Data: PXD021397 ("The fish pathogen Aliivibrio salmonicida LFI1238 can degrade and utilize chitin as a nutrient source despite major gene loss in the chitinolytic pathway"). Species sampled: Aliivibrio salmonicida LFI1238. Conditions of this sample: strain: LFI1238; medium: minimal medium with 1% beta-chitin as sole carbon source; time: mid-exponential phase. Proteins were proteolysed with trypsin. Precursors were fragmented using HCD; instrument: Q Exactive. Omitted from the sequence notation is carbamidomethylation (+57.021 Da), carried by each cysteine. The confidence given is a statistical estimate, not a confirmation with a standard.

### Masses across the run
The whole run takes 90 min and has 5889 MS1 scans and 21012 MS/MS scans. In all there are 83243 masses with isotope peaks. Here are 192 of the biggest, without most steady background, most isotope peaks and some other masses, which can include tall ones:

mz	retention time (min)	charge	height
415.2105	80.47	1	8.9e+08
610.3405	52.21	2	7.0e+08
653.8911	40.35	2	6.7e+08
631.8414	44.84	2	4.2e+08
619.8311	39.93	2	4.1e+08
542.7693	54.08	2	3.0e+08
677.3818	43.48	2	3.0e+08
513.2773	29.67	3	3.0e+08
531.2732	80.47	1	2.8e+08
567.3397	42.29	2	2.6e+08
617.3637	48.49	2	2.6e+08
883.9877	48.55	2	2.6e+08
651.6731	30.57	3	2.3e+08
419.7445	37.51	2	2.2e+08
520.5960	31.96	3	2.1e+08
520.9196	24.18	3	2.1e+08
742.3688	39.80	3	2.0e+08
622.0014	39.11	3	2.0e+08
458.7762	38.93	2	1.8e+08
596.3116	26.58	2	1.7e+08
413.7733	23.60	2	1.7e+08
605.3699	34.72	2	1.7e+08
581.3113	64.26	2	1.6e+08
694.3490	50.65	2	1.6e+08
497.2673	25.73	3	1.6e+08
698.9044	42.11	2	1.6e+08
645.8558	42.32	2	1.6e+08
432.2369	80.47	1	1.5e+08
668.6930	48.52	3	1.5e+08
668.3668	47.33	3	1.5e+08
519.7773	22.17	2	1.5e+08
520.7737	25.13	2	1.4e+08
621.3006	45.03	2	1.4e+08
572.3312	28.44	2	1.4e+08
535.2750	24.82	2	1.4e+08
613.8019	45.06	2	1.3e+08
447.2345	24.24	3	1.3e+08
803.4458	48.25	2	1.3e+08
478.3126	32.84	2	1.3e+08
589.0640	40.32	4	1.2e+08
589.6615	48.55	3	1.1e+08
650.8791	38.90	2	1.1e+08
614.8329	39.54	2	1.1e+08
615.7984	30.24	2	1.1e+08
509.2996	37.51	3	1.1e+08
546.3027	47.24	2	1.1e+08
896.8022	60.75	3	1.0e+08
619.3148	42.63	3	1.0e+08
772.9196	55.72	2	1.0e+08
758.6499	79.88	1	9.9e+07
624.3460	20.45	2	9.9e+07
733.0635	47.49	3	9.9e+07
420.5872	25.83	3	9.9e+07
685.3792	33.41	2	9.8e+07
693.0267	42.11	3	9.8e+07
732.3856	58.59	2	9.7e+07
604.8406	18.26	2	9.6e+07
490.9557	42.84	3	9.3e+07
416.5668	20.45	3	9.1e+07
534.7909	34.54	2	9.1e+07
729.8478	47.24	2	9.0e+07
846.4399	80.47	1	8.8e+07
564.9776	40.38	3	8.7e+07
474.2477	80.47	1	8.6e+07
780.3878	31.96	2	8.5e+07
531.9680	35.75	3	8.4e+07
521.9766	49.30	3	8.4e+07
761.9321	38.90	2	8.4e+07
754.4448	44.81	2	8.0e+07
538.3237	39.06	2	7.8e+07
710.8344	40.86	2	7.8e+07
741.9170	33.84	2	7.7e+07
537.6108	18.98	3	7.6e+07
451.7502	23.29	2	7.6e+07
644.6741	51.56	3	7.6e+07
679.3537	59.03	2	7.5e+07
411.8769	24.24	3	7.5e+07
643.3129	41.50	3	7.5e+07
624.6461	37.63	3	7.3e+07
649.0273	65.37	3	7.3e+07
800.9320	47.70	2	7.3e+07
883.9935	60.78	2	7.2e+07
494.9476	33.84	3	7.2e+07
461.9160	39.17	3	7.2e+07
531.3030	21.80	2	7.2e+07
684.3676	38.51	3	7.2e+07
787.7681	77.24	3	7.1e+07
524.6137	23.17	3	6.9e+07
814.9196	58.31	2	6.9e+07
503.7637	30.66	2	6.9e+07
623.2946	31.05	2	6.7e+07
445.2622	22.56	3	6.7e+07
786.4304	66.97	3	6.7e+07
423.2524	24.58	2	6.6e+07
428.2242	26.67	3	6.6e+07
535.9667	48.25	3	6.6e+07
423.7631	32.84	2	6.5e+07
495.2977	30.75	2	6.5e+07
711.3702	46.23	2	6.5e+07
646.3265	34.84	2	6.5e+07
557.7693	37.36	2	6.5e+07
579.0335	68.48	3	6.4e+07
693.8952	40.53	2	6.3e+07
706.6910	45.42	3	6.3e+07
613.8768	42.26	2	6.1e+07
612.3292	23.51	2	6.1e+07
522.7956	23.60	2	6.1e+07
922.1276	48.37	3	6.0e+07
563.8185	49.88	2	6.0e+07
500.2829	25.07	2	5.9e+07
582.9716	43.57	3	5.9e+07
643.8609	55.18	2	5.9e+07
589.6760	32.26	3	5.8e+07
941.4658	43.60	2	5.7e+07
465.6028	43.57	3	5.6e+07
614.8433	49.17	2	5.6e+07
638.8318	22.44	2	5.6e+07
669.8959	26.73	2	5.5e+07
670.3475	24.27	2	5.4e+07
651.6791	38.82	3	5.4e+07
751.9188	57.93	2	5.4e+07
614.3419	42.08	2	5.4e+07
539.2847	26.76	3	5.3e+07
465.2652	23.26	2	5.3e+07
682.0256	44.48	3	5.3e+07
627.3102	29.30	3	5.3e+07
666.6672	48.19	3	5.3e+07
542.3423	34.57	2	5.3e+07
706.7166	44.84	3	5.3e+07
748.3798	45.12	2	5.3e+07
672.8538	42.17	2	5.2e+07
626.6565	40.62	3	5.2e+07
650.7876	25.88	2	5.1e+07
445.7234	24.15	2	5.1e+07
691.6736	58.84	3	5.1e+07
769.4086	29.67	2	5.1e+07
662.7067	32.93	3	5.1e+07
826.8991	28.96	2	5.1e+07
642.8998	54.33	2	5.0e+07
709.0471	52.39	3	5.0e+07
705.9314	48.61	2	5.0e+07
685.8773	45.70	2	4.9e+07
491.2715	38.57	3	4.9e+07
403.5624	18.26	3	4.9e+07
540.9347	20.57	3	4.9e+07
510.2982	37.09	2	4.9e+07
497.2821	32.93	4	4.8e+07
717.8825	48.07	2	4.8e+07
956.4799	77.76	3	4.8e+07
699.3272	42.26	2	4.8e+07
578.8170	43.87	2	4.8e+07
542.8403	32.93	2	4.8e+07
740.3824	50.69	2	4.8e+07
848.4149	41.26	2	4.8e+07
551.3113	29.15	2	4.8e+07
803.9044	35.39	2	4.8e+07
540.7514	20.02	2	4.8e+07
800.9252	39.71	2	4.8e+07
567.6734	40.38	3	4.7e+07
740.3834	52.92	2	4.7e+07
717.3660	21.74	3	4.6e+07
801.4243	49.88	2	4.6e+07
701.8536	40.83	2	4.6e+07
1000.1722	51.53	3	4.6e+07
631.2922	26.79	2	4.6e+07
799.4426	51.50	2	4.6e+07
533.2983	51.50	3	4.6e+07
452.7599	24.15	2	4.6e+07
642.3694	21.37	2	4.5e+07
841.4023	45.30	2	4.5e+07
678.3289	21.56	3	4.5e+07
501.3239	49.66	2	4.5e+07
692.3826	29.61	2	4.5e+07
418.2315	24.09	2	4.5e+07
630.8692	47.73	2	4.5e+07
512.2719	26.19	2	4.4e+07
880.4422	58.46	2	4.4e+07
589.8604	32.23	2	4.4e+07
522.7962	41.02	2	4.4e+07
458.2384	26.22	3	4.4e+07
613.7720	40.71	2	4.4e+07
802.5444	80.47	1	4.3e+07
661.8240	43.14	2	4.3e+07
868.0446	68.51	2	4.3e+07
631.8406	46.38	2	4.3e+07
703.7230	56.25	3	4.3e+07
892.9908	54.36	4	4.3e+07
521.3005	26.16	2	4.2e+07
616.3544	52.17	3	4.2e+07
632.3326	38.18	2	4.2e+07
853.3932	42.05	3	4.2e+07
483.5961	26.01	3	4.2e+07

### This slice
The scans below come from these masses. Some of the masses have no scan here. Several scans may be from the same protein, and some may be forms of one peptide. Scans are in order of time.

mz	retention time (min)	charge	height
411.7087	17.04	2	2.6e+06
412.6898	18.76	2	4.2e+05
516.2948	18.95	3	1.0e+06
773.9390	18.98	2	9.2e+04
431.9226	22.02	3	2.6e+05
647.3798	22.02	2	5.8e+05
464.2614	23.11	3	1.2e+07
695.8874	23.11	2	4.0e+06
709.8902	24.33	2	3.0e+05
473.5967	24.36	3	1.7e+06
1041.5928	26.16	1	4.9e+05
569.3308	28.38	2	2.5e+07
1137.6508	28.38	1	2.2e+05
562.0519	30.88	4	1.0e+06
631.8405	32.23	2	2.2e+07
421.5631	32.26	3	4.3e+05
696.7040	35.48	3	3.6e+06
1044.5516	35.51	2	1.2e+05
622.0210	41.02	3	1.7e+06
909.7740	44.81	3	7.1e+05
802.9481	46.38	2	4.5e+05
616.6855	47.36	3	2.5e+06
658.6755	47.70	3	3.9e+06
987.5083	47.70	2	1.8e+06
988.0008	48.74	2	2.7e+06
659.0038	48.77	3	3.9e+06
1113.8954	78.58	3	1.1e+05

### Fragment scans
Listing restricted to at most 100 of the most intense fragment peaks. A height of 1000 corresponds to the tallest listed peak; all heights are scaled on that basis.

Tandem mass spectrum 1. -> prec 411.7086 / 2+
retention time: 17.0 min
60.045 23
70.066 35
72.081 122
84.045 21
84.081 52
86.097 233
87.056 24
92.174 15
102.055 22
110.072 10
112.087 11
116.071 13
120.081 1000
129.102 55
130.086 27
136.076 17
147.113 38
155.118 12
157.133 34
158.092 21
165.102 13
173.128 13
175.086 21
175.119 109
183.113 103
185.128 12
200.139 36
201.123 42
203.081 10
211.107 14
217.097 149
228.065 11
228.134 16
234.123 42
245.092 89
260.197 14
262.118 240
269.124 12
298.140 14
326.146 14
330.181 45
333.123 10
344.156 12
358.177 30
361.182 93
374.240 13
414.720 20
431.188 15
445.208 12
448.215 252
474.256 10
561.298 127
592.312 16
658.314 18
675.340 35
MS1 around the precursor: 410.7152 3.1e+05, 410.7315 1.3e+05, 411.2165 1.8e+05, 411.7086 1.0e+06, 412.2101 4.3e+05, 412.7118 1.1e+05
Fragment ions: {"60.045": "immonium S", "84.045": "immonium E-H2O", "86.097": "immonium L/I", "87.056": "immonium N", "102.055": "immonium E", "112.087": "immonium R-NH3", "120.081": "immonium F", "158.092": "y1-NH3", "173.128": "int IS-CO", "175.119": "y1", "183.113": "int IS-H2O", "200.139": "int NI-CO", "201.123": "int IS", "228.134": "int NI", "234.123": "a2", "245.092": "b2-NH3", "262.118": "b2", "344.156": "y3-NH3", "358.177": "b3-NH3", "361.182": "y3", "431.188": "y4-NH3", "445.208": "b4-NH3", "448.215": "y4", "561.298": "y5", "658.314": "y6-NH3", "675.340": "y6"}
Peptide call: FNISGER [99%]

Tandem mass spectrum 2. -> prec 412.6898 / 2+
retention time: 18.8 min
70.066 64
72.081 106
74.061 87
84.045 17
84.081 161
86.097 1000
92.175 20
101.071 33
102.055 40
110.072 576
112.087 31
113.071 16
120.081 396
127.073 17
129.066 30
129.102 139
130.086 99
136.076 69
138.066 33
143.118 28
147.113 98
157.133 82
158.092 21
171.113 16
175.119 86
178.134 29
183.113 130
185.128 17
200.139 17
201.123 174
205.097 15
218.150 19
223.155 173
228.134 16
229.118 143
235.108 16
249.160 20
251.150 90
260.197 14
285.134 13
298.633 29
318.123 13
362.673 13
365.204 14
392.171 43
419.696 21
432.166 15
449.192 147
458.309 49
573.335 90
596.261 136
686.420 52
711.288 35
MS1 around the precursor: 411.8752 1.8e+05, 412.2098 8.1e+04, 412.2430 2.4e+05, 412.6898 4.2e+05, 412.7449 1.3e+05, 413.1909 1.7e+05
Fragment ions: {"86.097": "immonium L/I", "112.087": "immonium R-NH3", "120.081": "immonium F", "158.092": "y1-NH3", "175.119": "y1", "201.123": "a2", "205.097": "int FG", "229.118": "b2", "298.633": "y5²⁺", "318.123": "y2-NH3", "392.171": "y3", "432.166": "y4-NH3", "449.192": "y4", "596.261": "y5", "711.288": "y6"}
Peptide call: LDFGGCR [99%]

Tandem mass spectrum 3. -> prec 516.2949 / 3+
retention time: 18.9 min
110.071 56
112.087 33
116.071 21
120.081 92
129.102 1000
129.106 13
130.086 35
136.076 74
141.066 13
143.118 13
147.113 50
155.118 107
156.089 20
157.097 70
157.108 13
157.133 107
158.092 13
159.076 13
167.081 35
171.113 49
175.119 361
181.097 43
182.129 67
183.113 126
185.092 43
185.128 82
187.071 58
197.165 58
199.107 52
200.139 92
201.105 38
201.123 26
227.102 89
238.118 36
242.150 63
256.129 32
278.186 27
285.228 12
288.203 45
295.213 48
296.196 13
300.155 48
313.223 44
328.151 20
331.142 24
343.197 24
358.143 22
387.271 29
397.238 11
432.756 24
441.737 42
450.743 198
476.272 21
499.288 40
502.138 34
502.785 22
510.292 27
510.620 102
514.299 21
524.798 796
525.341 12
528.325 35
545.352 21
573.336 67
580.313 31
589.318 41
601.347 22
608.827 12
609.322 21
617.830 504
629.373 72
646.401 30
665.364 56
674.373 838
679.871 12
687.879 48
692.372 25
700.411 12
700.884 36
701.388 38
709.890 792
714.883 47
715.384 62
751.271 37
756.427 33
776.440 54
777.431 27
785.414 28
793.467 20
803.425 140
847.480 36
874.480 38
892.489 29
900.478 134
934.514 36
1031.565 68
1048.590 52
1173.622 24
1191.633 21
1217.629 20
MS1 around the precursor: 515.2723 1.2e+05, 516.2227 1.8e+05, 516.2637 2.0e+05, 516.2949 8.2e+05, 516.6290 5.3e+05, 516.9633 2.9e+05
Fragment ions: {"112.087": "immonium R-NH3", "120.081": "immonium F", "141.066": "int SA-H2O", "143.118": "int LG-CO", "157.097": "int PS-CO", "157.108": "y1-H2O", "157.133": "int AL-CO", "158.092": "y1-NH3", "159.076": "int SA", "167.081": "int PS-H2O", "171.113": "int LG", "175.119": "y1", "182.129": "b2-H2O", "183.113": "b2-NH3", "185.092": "int PS", "185.128": "int AL", "187.071": "int GE", "199.107": "int EP-CO", "200.139": "b2", "227.102": "int EP", "238.118": "int PSA-H2O", "242.150": "int ALG", "256.129": "int PSA", "285.228": "a3", "295.213": "b3-H2O", "296.196": "b3-NH3", "300.155": "int LGE", "313.223": "b3", "397.238": "y6²⁺", "432.756": "y7²⁺", "476.272": "y8²⁺", "499.288": "b5", "510.292": "p-H2O³⁺", "510.620": "p-NH3³⁺", "524.798": "y9²⁺", "528.325": "y4-NH3", "545.352": "y4", "580.313": "y10-H2O²⁺", "589.318": "y10²⁺", "608.827": "b12²⁺", "609.322": "y11-NH3²⁺", "617.830": "y11²⁺", "629.373": "y5-NH3", "646.401": "y5", "665.364": "b7-H2O", "674.373": "y12²⁺", "700.884": "y13-H2O²⁺", "701.388": "y13-H2O²⁺ isotope", "709.890": "y13²⁺", "776.440": "y6-NH3", "793.467": "y6", "847.480": "y7-NH3", "934.514": "y8-NH3", "1031.565": "y9-NH3", "1048.590": "y9", "1217.629": "y11-NH3"}
Peptide call: KALGEPSAFTTLRR [99%]

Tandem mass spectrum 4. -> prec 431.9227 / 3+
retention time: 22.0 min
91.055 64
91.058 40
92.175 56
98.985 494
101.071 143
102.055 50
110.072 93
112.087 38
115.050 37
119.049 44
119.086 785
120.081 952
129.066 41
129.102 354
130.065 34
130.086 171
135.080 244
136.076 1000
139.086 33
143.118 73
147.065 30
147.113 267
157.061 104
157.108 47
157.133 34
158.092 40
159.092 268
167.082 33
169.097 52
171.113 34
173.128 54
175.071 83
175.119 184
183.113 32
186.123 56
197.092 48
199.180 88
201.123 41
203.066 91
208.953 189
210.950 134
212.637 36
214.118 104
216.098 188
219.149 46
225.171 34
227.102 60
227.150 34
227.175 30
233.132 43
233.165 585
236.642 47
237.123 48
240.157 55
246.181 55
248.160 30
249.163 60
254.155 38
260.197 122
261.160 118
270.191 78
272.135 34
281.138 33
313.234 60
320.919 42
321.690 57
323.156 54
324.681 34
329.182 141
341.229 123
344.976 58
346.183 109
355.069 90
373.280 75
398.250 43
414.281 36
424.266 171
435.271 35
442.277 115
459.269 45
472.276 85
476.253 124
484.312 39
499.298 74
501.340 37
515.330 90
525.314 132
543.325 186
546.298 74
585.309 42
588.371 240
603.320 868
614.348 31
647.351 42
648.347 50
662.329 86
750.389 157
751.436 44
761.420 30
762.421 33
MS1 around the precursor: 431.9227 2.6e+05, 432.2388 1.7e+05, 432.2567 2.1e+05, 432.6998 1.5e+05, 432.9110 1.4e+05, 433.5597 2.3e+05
Fragment ions: {"101.071": "immonium Q", "112.087": "immonium R-NH3", "129.102": "y1-H2O", "130.086": "y1-NH3", "136.076": "immonium Y", "147.113": "y1", "212.637": "b4-H2O²⁺", "260.197": "y2", "270.191": "b2", "313.234": "a3", "329.182": "int SQL", "341.229": "b3", "373.280": "y3", "414.281": "a4", "424.266": "b4-H2O", "442.277": "b4", "484.312": "y4-NH3", "501.340": "y4", "515.330": "a5", "525.314": "b5-H2O", "543.325": "b5", "588.371": "y5", "751.436": "y6"}
Peptide call: RIATTYSQLLK [99%]
Apparently also in the isolation window: LFGSIGNR (2+, m/z 432.24): y1 175.119, b2 261.160, y3 346.183, y4 459.269, y5 546.298, y6 603.320, y7 750.389

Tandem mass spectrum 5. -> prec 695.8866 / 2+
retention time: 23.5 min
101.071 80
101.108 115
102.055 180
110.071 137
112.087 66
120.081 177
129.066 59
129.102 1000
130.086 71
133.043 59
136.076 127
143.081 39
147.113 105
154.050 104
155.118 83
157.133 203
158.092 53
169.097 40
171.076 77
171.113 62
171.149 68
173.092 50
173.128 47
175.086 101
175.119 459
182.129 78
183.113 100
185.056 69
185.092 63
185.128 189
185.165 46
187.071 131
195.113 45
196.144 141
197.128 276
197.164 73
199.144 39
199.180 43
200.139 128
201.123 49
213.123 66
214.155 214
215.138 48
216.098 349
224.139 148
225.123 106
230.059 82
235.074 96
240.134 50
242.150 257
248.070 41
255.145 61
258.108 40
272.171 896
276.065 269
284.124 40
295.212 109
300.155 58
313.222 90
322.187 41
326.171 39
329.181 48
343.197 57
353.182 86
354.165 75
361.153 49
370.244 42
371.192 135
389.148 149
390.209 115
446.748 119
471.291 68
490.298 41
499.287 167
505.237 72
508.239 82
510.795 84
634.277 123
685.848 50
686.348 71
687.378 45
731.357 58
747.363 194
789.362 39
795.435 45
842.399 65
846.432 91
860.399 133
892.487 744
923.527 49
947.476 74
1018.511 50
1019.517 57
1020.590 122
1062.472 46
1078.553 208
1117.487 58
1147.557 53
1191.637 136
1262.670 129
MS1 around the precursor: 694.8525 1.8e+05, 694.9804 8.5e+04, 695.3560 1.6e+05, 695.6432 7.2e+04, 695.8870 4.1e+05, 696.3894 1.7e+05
Against scan 3, this peptide measures about 156.10 Da lighter. Recurring here: scan 3's b2, b3, b5 and y1. Moved by the same mass, divided by the ion's charge: that scan's y5 to 490.298 (y4 here), y9 to 892.487 (y8 here), y9²⁺ to 446.748 (y8²⁺ here).
Fragment ions: {"101.108": "a1", "102.055": "immonium E", "112.087": "immonium R-NH3", "120.081": "immonium F", "158.092": "y1-NH3", "175.119": "y1", "182.129": "b2-H2O", "183.113": "b2-NH3", "200.139": "b2", "284.124": "int GEP", "295.212": "b3-H2O", "300.155": "int LGE", "313.222": "b3", "370.244": "b4", "446.748": "y8²⁺", "471.291": "a5", "490.298": "y4", "499.287": "b5", "687.378": "p-NH3²⁺", "795.435": "y7", "892.487": "y8", "1078.553": "y10", "1191.637": "y11", "1262.670": "y12"}
Peptide call: KALGEPSAFTTLR [99%]
Apparently also in the isolation window: QLEATVIEDQSR (2+, m/z 694.85): b2 242.150, b3 371.192, y3 390.209, y4 505.237, y5 634.277, y6 747.363, y7 846.432, y8 947.476, y9 1018.511, y10 1147.557

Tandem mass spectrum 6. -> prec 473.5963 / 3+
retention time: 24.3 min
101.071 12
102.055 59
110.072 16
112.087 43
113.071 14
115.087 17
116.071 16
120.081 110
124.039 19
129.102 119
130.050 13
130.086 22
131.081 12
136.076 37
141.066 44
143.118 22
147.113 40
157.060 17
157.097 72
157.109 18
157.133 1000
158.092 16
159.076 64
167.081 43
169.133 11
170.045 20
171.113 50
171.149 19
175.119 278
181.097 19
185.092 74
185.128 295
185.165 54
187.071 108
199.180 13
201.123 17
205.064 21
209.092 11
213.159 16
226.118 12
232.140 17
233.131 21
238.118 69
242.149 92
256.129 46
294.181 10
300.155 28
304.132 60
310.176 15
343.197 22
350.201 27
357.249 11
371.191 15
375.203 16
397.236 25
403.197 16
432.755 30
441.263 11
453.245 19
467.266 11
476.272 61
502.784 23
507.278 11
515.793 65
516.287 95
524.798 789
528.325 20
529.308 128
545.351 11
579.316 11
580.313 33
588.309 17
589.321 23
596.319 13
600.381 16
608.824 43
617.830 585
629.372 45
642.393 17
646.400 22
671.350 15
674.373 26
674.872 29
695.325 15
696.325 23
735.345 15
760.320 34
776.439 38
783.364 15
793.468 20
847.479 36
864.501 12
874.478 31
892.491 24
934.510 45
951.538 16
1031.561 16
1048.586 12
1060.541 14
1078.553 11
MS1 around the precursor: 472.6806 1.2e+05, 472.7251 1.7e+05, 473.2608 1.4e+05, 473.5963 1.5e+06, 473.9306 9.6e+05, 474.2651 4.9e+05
Compared with scan 3, the neutral mass is about 128.10 Da lighter. Recurring here: that scan's y6²⁺, y7²⁺, y8²⁺, y9, y9²⁺, y10²⁺, y11²⁺ and y12²⁺. Moved by the same mass: that scan's b3 to 185.128 (b2 here), b5 to 371.191 (b4 here).
Fragment ions: {"102.055": "immonium E", "112.087": "immonium R-NH3", "120.081": "immonium F", "131.081": "int SA-CO", "141.066": "int SA-H2O", "143.118": "int LG-CO", "157.097": "int PS-CO", "157.109": "y1-H2O", "157.133": "a2", "158.092": "y1-NH3", "159.076": "int SA", "167.081": "int PS-H2O", "171.113": "int LG", "175.119": "y1", "185.092": "int PS", "185.128": "b2", "187.071": "int GE", "238.118": "int PSA-H2O", "242.149": "b3", "256.129": "int PSA", "300.155": "int LGE", "343.197": "a4", "371.191": "b4", "397.236": "y6²⁺", "403.197": "int PSAF", "432.755": "y7²⁺", "467.266": "y8-H2O²⁺", "476.272": "y8²⁺", "515.793": "y9-H2O²⁺", "516.287": "y9-NH3²⁺", "524.798": "y9²⁺", "528.325": "y4-NH3", "545.351": "y4", "580.313": "y10-H2O²⁺", "589.321": "y10²⁺", "608.824": "y11-H2O²⁺", "617.830": "y11²⁺", "629.372": "y5-NH3", "646.400": "y5", "674.373": "y12²⁺", "674.872": "y12²⁺ isotope", "776.439": "y6-NH3", "793.468": "y6", "847.479": "y7-NH3", "864.501": "y7", "934.510": "y8-NH3", "951.538": "y8", "1031.561": "y9-NH3", "1048.586": "y9"}
Peptide call: ALGEPSAFTTLRR [99%]

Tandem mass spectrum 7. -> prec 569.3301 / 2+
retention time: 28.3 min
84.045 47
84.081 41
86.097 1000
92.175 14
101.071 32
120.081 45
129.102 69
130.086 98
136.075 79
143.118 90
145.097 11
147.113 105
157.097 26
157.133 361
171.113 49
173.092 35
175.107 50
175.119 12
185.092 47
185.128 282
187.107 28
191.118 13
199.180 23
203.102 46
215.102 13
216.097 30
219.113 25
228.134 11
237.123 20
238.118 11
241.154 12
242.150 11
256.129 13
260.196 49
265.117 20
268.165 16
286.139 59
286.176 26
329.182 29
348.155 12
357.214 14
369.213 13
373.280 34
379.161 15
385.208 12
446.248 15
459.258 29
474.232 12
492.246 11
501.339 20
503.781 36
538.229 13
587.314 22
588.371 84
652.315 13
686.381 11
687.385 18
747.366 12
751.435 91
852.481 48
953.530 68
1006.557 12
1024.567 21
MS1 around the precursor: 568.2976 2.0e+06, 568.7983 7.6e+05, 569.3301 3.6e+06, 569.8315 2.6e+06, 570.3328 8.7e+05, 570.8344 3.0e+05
Against scan 4, the neutral mass is about 156.10 Da lighter. Recurring here: scan 4's y1, y2, y3, y4, y5 and y6. Shifted by that mass: that scan's b3 to 185.128 (b2 here), b4 to 286.176 (b3 here).
Fragment ions: {"84.045": "immonium Q-NH3", "84.081": "immonium K-NH3", "86.097": "immonium L/I", "101.071": "immonium Q", "129.102": "y1-H2O", "130.086": "y1-NH3", "136.075": "immonium Y", "145.097": "int AT-CO", "147.113": "y1", "157.133": "a2", "173.092": "int AT", "175.107": "int TT-CO", "185.092": "int TT-H2O", "185.128": "b2", "203.102": "int TT", "216.097": "int SQ", "237.123": "int TY-CO", "242.150": "int QL", "260.196": "y2", "265.117": "int TY", "268.165": "b3-H2O", "286.176": "b3", "329.182": "int SQL", "369.213": "b4-H2O", "373.280": "y3", "379.161": "int YSQ", "492.246": "int YSQL", "501.339": "y4", "503.781": "y9-H2O²⁺", "588.371": "y5", "747.366": "b7-H2O", "751.435": "y6", "852.481": "y7", "953.530": "y8", "1006.557": "y9-H2O", "1024.567": "y9"}
Peptide call: IATTYSQLLK [99%]

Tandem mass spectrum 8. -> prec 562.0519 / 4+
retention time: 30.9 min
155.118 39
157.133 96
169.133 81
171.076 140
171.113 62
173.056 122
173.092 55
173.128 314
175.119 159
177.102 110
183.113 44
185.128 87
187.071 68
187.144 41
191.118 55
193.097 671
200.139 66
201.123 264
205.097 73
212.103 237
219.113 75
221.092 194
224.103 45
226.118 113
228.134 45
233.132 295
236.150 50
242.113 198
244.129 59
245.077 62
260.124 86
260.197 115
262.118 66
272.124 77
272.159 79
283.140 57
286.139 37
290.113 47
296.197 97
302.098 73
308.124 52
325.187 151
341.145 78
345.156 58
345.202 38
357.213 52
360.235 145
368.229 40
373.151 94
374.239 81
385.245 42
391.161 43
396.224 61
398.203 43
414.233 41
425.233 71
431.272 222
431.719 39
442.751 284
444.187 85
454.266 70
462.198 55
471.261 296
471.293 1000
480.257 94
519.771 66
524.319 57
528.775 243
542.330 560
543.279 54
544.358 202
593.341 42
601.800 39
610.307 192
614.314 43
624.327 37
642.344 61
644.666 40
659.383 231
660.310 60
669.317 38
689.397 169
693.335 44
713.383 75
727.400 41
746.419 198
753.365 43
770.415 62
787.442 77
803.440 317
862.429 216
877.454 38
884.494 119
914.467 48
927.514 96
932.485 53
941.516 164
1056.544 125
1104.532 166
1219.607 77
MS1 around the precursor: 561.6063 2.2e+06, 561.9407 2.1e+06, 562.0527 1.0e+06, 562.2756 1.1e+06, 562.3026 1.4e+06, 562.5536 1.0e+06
Fragment ions: {"173.128": "a2", "175.119": "y1", "183.113": "b2-H2O", "201.123": "b2", "272.159": "int SIA", "283.140": "int GPQ", "286.139": "int DAV", "296.197": "b3-H2O", "341.145": "int PQD", "357.213": "int IDK", "360.235": "y3", "385.245": "b4", "414.233": "int KDAV", "431.272": "y4", "442.751": "y8²⁺", "471.261": "y9²⁺", "519.771": "y10-H2O²⁺", "528.775": "y10²⁺", "544.358": "y5", "601.800": "y11-NH3²⁺", "610.307": "y11²⁺", "644.666": "y18³⁺", "659.383": "y6", "770.415": "y7-NH3", "787.442": "y7", "884.494": "y8", "927.514": "b9", "941.516": "y9", "1056.544": "y10", "1219.607": "y11"}
Peptide call: LSIAIDKDAVYN(deam)GPQDLAGKR [99%]

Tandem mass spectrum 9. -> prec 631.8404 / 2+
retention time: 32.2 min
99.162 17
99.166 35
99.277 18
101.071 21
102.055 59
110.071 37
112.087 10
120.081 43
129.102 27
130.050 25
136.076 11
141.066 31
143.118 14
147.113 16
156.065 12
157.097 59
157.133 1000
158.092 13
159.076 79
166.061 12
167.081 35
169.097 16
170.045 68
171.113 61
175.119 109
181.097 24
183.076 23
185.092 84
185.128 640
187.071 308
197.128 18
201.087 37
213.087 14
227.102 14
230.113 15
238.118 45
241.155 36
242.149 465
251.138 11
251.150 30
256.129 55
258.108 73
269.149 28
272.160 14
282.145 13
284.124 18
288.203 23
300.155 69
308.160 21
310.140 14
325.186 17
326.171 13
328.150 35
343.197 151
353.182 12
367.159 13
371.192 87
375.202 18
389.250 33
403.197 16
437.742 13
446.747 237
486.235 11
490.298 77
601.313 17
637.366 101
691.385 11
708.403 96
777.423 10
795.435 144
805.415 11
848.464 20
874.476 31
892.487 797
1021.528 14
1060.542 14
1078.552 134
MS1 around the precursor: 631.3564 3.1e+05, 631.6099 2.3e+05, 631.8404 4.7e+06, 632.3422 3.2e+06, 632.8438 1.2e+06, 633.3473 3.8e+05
Against scan 5, the neutral mass is about 128.09 Da lighter. Recurring here: scan 5's y1, y4, y7, y8, y8²⁺ and y10. Shifted by that mass: scan 5's b3 to 185.128 (b2 here), b4 to 242.149 (b3 here), b5 to 371.192 (b4 here).
Fragment ions: {"102.055": "immonium E", "112.087": "immonium R-NH3", "120.081": "immonium F", "141.066": "int SA-H2O", "143.118": "int LG-CO", "157.097": "int PS-CO", "157.133": "a2", "158.092": "y1-NH3", "159.076": "int SA", "167.081": "int PS-H2O", "171.113": "int LG", "175.119": "y1", "185.092": "int PS", "185.128": "b2", "187.071": "int GE", "227.102": "int EP", "238.118": "int PSA-H2O", "242.149": "b3", "256.129": "int PSA", "282.145": "int LGE-H2O", "284.124": "int GEP", "288.203": "y2", "300.155": "int LGE", "343.197": "a4", "353.182": "b4-H2O", "371.192": "b4", "389.250": "y3", "403.197": "int PSAF", "437.742": "y8-H2O²⁺", "446.747": "y8²⁺", "490.298": "y4", "637.366": "y5", "708.403": "y6", "777.423": "y7-H2O", "795.435": "y7", "874.476": "y8-H2O", "892.487": "y8", "1021.528": "y9", "1060.542": "y10-H2O", "1078.552": "y10"}
Peptide call: ALGEPSAFTTLR [99%]

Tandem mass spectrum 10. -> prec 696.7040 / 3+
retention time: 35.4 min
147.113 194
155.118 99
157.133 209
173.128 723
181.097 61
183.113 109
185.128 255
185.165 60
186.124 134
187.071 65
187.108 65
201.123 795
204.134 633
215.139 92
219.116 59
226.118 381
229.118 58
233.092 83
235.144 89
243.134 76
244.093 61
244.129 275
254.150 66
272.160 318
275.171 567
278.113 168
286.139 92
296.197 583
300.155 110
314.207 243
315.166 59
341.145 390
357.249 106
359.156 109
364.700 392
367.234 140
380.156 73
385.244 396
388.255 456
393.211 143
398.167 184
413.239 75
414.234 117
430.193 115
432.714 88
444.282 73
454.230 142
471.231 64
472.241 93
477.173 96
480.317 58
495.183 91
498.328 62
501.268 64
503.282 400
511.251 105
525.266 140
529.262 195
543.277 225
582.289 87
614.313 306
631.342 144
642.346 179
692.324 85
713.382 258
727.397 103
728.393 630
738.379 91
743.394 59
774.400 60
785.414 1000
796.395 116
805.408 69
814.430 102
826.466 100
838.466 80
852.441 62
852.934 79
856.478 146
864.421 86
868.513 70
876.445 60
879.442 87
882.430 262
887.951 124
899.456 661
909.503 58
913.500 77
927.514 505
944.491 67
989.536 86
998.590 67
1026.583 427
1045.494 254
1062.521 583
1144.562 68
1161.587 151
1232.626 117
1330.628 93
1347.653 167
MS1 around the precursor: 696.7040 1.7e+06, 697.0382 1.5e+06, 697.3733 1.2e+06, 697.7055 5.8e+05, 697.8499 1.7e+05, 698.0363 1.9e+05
Against scan 8, the neutral mass is about 157.09 Da lighter. The peaks in common include that scan's b2, b4 and b9. Shifted by that mass: scan 8's y10 to 899.456 (y9 here), y11 to 1062.521 (y10 here).
Fragment ions: {"147.113": "y1", "157.133": "int IA-CO", "173.128": "a2", "183.113": "b2-H2O", "185.128": "int IA", "186.124": "y2-H2O", "187.071": "int DA", "187.108": "y2-NH3", "201.123": "b2", "204.134": "y2", "226.118": "int PQ", "229.118": "int ID", "244.093": "int QD", "244.129": "int DK", "254.150": "int SIA-H2O", "272.160": "int SIA", "275.171": "y3", "278.113": "int YN", "286.139": "int DAV", "296.197": "b3-H2O", "300.155": "int AID", "314.207": "b3", "315.166": "int KDA", "341.145": "int PQD", "357.249": "a4", "359.156": "int DKD", "364.700": "y7²⁺", "367.234": "b4-H2O", "385.244": "b4", "388.255": "y4", "393.211": "y8²⁺", "398.167": "int GPQD", "413.239": "int IAID", "414.234": "int KDAV", "430.193": "int DKDA", "454.230": "int PQDL", "472.241": "int IDKD", "480.317": "b5-H2O", "498.328": "b5", "503.282": "y5", "525.266": "int PQDLA", "582.289": "int PQDLAG", "614.313": "y6-NH3", "631.342": "y6", "728.393": "y7", "738.379": "y14²⁺", "785.414": "y8", "838.466": "b8-H2O", "852.441": "y16²⁺", "856.478": "b8", "879.442": "y17-NH3²⁺", "882.430": "y9-NH3", "887.951": "y17²⁺", "899.456": "y9", "909.503": "b9-H2O", "927.514": "b9", "944.491": "y18²⁺", "998.590": "a10", "1026.583": "b10", "1045.494": "y10-NH3", "1062.521": "y10", "1144.562": "y11-NH3", "1161.587": "y11", "1232.626": "y12", "1330.628": "y13-NH3", "1347.653": "y13"}
Peptide call: LSIAIDKDAVYNGPQDLAGK [99%]

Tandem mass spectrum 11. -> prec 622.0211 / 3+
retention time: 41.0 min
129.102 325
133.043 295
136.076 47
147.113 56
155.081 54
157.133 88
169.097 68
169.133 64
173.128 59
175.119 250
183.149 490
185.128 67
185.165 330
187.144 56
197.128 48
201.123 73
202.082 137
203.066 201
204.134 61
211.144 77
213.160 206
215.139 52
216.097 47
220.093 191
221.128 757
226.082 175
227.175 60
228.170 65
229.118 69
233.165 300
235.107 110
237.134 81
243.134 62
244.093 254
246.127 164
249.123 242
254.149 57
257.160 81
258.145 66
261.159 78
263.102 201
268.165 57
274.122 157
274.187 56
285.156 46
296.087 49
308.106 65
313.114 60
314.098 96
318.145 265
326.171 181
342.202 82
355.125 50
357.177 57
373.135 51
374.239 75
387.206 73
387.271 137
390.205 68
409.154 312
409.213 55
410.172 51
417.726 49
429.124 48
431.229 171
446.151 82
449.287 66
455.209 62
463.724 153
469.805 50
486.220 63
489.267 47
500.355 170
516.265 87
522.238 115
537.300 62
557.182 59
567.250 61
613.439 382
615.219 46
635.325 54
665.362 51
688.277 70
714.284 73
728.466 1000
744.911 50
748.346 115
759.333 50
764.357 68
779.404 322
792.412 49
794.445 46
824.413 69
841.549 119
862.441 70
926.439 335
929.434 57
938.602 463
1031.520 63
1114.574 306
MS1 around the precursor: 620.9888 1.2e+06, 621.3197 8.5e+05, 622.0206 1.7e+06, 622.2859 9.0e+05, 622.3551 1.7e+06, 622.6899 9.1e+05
Fragment ions: {"175.119": "y1", "185.165": "a2", "213.160": "b2", "257.160": "y2-NH3", "274.187": "y2", "326.171": "int PID", "342.202": "int IDL", "387.271": "y3", "390.205": "b7²⁺", "449.287": "b4", "455.209": "b8-NH3²⁺", "463.724": "b8²⁺", "469.805": "y8²⁺", "500.355": "y4", "613.439": "y5", "665.362": "b6", "728.466": "y6", "779.404": "b7", "841.549": "y7", "862.441": "b8-CH4SO", "926.439": "b8", "938.602": "y8"}
Peptide call: LVVHSENM(ox)PIDLLLVR [90%]
Apparently also in the isolation window: IFDFVKPGVISGDDVQK (3+, m/z 622.00): y1 147.113, b2 261.159, y3 374.239, y4 489.267, y7 748.346, y11 1114.574

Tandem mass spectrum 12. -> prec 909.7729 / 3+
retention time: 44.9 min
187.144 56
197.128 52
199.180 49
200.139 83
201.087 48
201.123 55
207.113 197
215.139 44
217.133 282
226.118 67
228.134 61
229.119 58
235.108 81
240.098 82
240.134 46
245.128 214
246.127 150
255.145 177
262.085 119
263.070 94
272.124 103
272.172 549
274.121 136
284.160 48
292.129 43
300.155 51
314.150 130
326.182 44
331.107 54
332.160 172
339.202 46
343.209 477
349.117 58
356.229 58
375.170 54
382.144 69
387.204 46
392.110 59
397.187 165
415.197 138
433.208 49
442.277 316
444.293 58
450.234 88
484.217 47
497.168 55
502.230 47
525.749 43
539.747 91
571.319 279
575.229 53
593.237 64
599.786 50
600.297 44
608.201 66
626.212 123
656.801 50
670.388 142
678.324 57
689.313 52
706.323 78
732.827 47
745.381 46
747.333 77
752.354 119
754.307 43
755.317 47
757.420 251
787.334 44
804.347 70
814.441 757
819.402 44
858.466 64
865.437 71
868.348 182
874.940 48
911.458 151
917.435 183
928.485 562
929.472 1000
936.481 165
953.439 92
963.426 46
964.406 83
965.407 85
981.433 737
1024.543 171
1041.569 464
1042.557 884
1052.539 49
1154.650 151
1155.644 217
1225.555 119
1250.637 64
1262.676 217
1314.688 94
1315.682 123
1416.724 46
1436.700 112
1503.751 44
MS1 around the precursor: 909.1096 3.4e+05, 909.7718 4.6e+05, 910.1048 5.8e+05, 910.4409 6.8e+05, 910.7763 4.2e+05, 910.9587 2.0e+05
Fragment ions: {"200.139": "int NI-CO", "201.123": "int VE-CO", "207.113": "a2", "217.133": "int PF-CO", "228.134": "int NI", "229.119": "int VE", "235.108": "b2", "245.128": "int PF", "246.127": "int CI-CO", "255.145": "y2-NH3", "262.085": "int TC", "263.070": "int M(ox)D", "272.172": "y2", "274.121": "int CI", "300.155": "int EVA", "314.150": "int PFS-H2O", "326.182": "y3-NH3", "331.107": "int STC-H2O", "332.160": "int PFS", "343.209": "y3", "349.117": "int STC", "356.229": "int KNI", "375.170": "int TCI", "382.144": "b3", "387.204": "int CIL", "392.110": "int M(ox)DE", "433.208": "int PFST", "442.277": "y4", "497.168": "b4", "539.747": "b9²⁺", "571.319": "y5", "593.237": "int PFSTC", "608.201": "b5-H2O", "626.212": "b5", "656.801": "b11²⁺", "670.388": "y6", "706.323": "int PFSTCI", "754.307": "b6", "757.420": "y7", "787.334": "b13²⁺", "804.347": "b7-CH4SO", "814.441": "y8", "865.437": "y16-NH3²⁺", "868.348": "b7", "911.458": "y9-NH3", "917.435": "b8-CH4SO", "928.485": "y9", "953.439": "a8", "963.426": "b8-H2O", "964.406": "b8-NH3", "965.407": "b8-NH3 isotope", "981.433": "b8", "1024.543": "y10-NH3", "1041.569": "y10", "1042.557": "y19-H2O²⁺", "1154.650": "y11", "1225.555": "b10", "1314.688": "y12", "1315.682": "y12 isotope"}
Peptide call: SFM(ox)DEKNIPFSTCILNGSVEVAPR [99%]

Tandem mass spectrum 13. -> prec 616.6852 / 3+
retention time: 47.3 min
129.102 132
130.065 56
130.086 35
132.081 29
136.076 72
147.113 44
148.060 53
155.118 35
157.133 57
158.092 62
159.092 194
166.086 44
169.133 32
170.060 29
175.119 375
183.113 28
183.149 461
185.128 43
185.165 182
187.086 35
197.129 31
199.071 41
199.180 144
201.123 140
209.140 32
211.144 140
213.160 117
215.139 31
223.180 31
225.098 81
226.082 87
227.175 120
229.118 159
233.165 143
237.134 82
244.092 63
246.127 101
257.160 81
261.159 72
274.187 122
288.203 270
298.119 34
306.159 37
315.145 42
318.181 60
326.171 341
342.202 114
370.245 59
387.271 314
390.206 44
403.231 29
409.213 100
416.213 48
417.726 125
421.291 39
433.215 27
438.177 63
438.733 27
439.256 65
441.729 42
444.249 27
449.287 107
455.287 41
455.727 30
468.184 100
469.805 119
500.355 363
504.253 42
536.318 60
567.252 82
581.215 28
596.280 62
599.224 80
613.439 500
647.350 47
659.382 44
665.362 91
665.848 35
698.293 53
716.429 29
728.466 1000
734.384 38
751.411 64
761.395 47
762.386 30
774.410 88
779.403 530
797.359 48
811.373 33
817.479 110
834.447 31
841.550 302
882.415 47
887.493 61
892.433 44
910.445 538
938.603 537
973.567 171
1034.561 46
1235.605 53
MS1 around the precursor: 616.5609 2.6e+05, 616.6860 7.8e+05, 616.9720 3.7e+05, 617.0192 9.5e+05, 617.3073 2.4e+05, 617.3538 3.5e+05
Against scan 11, this peptide measures about 16.01 Da lighter. The peaks in common include scan 11's y2, y3, y4, y5, y6, y7, y8 and y8²⁺. Shifted by that mass, divided by the ion's charge: scan 11's b8 to 910.445, b8²⁺ to 455.727.
Fragment ions: {"158.092": "y1-NH3", "175.119": "y1", "183.149": "int PI-CO", "185.165": "a2", "199.180": "int LL-CO", "201.123": "int ID-CO", "209.140": "int VH-CO", "211.144": "int PI", "213.160": "b2", "225.098": "int HS", "227.175": "int LL", "229.118": "int ID", "237.134": "int VH", "257.160": "y2-NH3", "274.187": "y2", "326.171": "int PID", "342.202": "int IDL", "370.245": "y3-NH3", "387.271": "y3", "390.206": "b7²⁺", "421.291": "a4", "439.256": "int PIDL", "449.287": "b4", "455.287": "int IDLL", "455.727": "b8²⁺", "468.184": "int HSEN", "469.805": "y8²⁺", "500.355": "y4", "504.253": "b9²⁺", "536.318": "b5", "613.439": "y5", "647.350": "b6-H2O", "665.362": "b6", "665.848": "b12-H2O²⁺", "728.466": "y6", "751.411": "a7", "761.395": "b7-H2O", "779.403": "b7", "841.550": "y7", "892.433": "b8-H2O", "910.445": "b8", "938.603": "y8", "1235.605": "b11"}
Peptide call: LVVHSENMPIDLLLVR [99%]
Apparently also in the isolation window: ENAWQWFIDQKDLR (3+, m/z 616.97): b2 244.092, y2 288.203, y3 403.231, y5 659.382, y6 774.410, y7 887.493, y8 1034.561

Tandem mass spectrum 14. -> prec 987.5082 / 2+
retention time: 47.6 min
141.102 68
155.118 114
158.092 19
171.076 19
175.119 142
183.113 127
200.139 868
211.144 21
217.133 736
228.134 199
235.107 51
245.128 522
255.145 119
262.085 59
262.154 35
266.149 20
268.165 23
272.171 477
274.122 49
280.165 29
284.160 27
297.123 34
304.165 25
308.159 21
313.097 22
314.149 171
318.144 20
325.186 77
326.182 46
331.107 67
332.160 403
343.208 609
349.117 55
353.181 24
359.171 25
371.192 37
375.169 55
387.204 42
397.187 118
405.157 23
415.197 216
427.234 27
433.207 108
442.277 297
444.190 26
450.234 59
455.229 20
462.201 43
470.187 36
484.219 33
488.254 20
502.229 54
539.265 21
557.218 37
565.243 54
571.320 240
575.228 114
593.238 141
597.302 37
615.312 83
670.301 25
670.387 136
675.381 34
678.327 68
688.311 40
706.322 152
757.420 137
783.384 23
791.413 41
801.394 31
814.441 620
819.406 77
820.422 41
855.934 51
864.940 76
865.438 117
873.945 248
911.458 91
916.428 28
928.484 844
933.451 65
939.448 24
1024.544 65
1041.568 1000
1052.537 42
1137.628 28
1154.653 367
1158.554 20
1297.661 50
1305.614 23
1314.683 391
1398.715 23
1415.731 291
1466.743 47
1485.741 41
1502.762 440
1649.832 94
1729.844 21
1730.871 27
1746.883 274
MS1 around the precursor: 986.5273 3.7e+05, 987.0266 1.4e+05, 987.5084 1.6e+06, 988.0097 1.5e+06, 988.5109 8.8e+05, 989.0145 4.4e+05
Against scan 12, this peptide measures about 753.30 Da lighter. Shared peaks include scan 12's y5, y6, y7, y8, y9, y10, y11 and y12. Shifted by that mass: that scan's b8 to 228.134 (b2 here).
Fragment ions: {"158.092": "y1-NH3", "175.119": "y1", "200.139": "a2", "211.144": "int IP", "217.133": "int PF-CO", "228.134": "b2", "235.107": "int FS", "245.128": "int PF", "255.145": "y2-NH3", "262.085": "int TC", "268.165": "int VAP", "272.171": "y2", "274.122": "int CI", "308.159": "b3-NH3", "314.149": "int PFS-H2O", "325.186": "b3", "326.182": "y3-NH3", "331.107": "int STC-H2O", "332.160": "int PFS", "343.208": "y3", "349.117": "int STC", "375.169": "int TCI", "387.204": "int CIL", "433.207": "int PFST", "442.277": "y4", "455.229": "b4-NH3", "462.201": "int STCI", "488.254": "int TCIL", "571.320": "y5", "593.238": "int PFSTC", "670.387": "y6", "706.322": "int PFSTCI", "757.420": "y7", "814.441": "y8", "864.940": "y16-H2O²⁺", "865.438": "y16-NH3²⁺", "873.945": "y16²⁺", "911.458": "y9-NH3", "916.428": "b8-NH3", "928.484": "y9", "933.451": "b8", "1024.544": "y10-NH3", "1041.568": "y10", "1137.628": "y11-NH3", "1154.653": "y11", "1297.661": "y12-NH3", "1314.683": "y12", "1398.715": "y13-NH3", "1415.731": "y13", "1485.741": "y14-NH3", "1502.762": "y14", "1649.832": "y15", "1729.844": "y16-NH3", "1746.883": "y16"}
Peptide call: NIPFSTCILNGSVEVAPR [99%]

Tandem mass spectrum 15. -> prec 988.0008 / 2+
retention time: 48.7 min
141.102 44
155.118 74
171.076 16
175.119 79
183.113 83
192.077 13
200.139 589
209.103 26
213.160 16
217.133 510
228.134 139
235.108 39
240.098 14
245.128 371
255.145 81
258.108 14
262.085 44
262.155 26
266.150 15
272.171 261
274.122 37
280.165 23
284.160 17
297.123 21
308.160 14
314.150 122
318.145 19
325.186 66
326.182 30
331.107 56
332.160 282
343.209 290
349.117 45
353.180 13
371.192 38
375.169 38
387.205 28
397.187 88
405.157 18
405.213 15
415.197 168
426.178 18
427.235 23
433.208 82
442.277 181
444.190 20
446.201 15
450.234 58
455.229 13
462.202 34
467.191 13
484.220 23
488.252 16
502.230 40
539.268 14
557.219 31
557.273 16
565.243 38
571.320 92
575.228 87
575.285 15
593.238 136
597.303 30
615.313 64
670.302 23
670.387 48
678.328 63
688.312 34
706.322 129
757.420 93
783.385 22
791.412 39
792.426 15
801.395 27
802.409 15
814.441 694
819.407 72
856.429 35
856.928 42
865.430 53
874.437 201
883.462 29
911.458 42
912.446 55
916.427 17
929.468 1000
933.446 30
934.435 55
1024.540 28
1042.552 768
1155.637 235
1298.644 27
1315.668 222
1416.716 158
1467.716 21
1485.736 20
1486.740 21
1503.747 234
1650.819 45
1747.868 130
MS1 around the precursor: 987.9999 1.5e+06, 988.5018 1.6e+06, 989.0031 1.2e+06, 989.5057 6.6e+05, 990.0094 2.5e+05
Compared with scan 14, this peptide measures about 0.99 Da heavier. The peaks in common include scan 14's y1, y2, y3, y4, y5, y6, y7 and y8. Shifted by that mass: scan 14's y9 to 929.468, y10 to 1042.552, y11 to 1155.637, y12 to 1315.668, y13 to 1416.716.
Fragment ions: {"175.119": "y1", "200.139": "a2", "217.133": "int PF-CO", "228.134": "b2", "235.108": "int FS", "245.128": "int PF", "255.145": "y2-NH3", "262.085": "int TC", "272.171": "y2", "274.122": "int CI", "308.160": "b3-NH3", "314.150": "int PFS-H2O", "325.186": "b3", "326.182": "y3-NH3", "331.107": "int STC-H2O", "332.160": "int PFS", "343.209": "y3", "349.117": "int STC", "375.169": "int TCI", "387.205": "int CIL", "433.208": "int PFST", "442.277": "y4", "455.229": "b4-NH3", "462.202": "int STCI", "488.252": "int TCIL", "502.230": "int CILN(deam)", "571.320": "y5", "593.238": "int PFSTC", "670.387": "y6", "706.322": "int PFSTCI", "757.420": "y7", "814.441": "y8", "865.430": "y16-H2O²⁺", "874.437": "y16²⁺", "911.458": "y9-H2O", "912.446": "y9-NH3", "916.427": "b8-NH3", "929.468": "y9", "933.446": "b8", "1024.540": "y10-H2O", "1042.552": "y10", "1155.637": "y11", "1298.644": "y12-NH3", "1315.668": "y12", "1416.716": "y13", "1485.736": "y14-H2O", "1486.740": "y14-H2O isotope", "1503.747": "y14", "1650.819": "y15", "1747.868": "y16"}
Peptide call: NIPFSTCILN(deam)GSVEVAPR [99%]

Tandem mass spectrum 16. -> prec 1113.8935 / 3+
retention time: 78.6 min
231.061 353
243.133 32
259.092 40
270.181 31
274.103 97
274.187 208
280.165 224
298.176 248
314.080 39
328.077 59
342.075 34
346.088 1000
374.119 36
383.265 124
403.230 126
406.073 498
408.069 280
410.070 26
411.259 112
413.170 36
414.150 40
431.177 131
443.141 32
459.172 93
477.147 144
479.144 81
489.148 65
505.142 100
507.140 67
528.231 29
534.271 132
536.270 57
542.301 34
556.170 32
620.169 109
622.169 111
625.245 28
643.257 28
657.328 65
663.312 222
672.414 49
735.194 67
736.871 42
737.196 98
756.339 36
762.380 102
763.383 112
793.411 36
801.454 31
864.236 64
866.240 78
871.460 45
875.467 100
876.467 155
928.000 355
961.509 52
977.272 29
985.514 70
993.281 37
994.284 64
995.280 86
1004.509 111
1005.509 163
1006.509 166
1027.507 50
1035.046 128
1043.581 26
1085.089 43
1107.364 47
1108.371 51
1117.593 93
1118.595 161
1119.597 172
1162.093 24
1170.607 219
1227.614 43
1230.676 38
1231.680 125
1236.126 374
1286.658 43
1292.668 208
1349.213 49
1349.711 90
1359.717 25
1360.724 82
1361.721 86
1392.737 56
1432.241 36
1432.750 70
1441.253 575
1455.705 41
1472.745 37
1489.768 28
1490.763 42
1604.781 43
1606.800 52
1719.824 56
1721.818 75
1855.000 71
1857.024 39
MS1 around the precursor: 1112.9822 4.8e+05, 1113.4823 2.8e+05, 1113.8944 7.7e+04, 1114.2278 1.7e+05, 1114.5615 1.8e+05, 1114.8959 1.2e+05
Fragment ions: {"231.061": "b2", "270.181": "int LGV", "280.165": "int IPS-H2O", "298.176": "int IPS", "328.077": "b3-H2O", "346.088": "b3", "383.265": "int LGVI", "411.259": "int IPSL", "431.177": "a4", "459.172": "b4", "542.301": "int PSLIM", "625.245": "b6-H2O", "643.257": "b6", "657.328": "int PSLIMD", "672.414": "y5", "736.871": "y12²⁺", "756.339": "b7", "793.411": "y13²⁺", "801.454": "y6", "871.460": "y15²⁺", "928.000": "y16²⁺", "985.514": "y17²⁺", "1035.046": "y18²⁺", "1043.581": "y8", "1162.093": "y21-NH3²⁺", "1170.607": "y21²⁺", "1227.614": "y22-NH3²⁺", "1236.126": "y22²⁺", "1286.658": "y10", "1292.668": "y23²⁺", "1349.213": "y24²⁺", "1349.711": "y24²⁺ isotope", "1392.737": "y25²⁺", "1432.241": "y26-H2O²⁺", "1432.750": "y26-NH3²⁺", "1441.253": "y26²⁺", "1455.705": "y12-NH3", "1472.745": "y12", "1855.000": "y16"}
Peptide call: DDDIPSLIMDGVVDLGVIGENELEEVRLER [99%]

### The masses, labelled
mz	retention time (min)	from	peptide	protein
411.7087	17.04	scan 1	FNISGER	hisG
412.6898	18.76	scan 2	LDFGGCR	hisG
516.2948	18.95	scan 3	KALGEPSAFTTLRR	hisG
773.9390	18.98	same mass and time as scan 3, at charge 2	KALGEPSAFTTLRR	hisG
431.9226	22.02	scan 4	RIATTYSQLLK	hisG
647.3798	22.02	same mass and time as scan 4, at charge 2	RIATTYSQLLK	hisG
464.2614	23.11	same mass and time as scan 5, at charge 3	KALGEPSAFTTLR	hisG
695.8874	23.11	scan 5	KALGEPSAFTTLR	hisG
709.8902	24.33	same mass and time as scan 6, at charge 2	ALGEPSAFTTLRR	hisG
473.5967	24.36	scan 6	ALGEPSAFTTLRR	hisG
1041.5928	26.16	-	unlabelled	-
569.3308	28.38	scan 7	IATTYSQLLK	hisG
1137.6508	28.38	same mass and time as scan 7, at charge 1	IATTYSQLLK	hisG
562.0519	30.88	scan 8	LSIAIDKDAVYN(deam)GPQDLAGKR	hisG
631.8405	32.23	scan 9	ALGEPSAFTTLR	hisG
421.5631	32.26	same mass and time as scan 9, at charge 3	ALGEPSAFTTLR	hisG
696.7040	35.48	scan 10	LSIAIDKDAVYNGPQDLAGK	hisG
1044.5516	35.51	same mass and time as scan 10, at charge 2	LSIAIDKDAVYNGPQDLAGK	hisG
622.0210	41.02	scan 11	LVVHSENM(ox)PIDLLLVR	hisG
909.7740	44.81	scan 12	SFM(ox)DEKNIPFSTCILNGSVEVAPR	hisG
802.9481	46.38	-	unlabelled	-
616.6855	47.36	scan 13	LVVHSENMPIDLLLVR	hisG
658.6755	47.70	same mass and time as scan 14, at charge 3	NIPFSTCILNGSVEVAPR	hisG
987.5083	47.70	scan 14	NIPFSTCILNGSVEVAPR	hisG
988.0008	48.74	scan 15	NIPFSTCILN(deam)GSVEVAPR	hisG
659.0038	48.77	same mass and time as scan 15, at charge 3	NIPFSTCILN(deam)GSVEVAPR	hisG
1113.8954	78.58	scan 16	DDDIPSLIMDGVVDLGVIGENELEEVRLER	hisG

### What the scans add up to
- Scans 1, 2, 3, 4, 5, 6, 7, 8, 9, 10, 11, 12, 13, 14, 15 and 16: 14 peptides of ATP phosphoribosyltransferase (hisG, B6EJ87). These scans cover residues 31-159 of its 298 residues.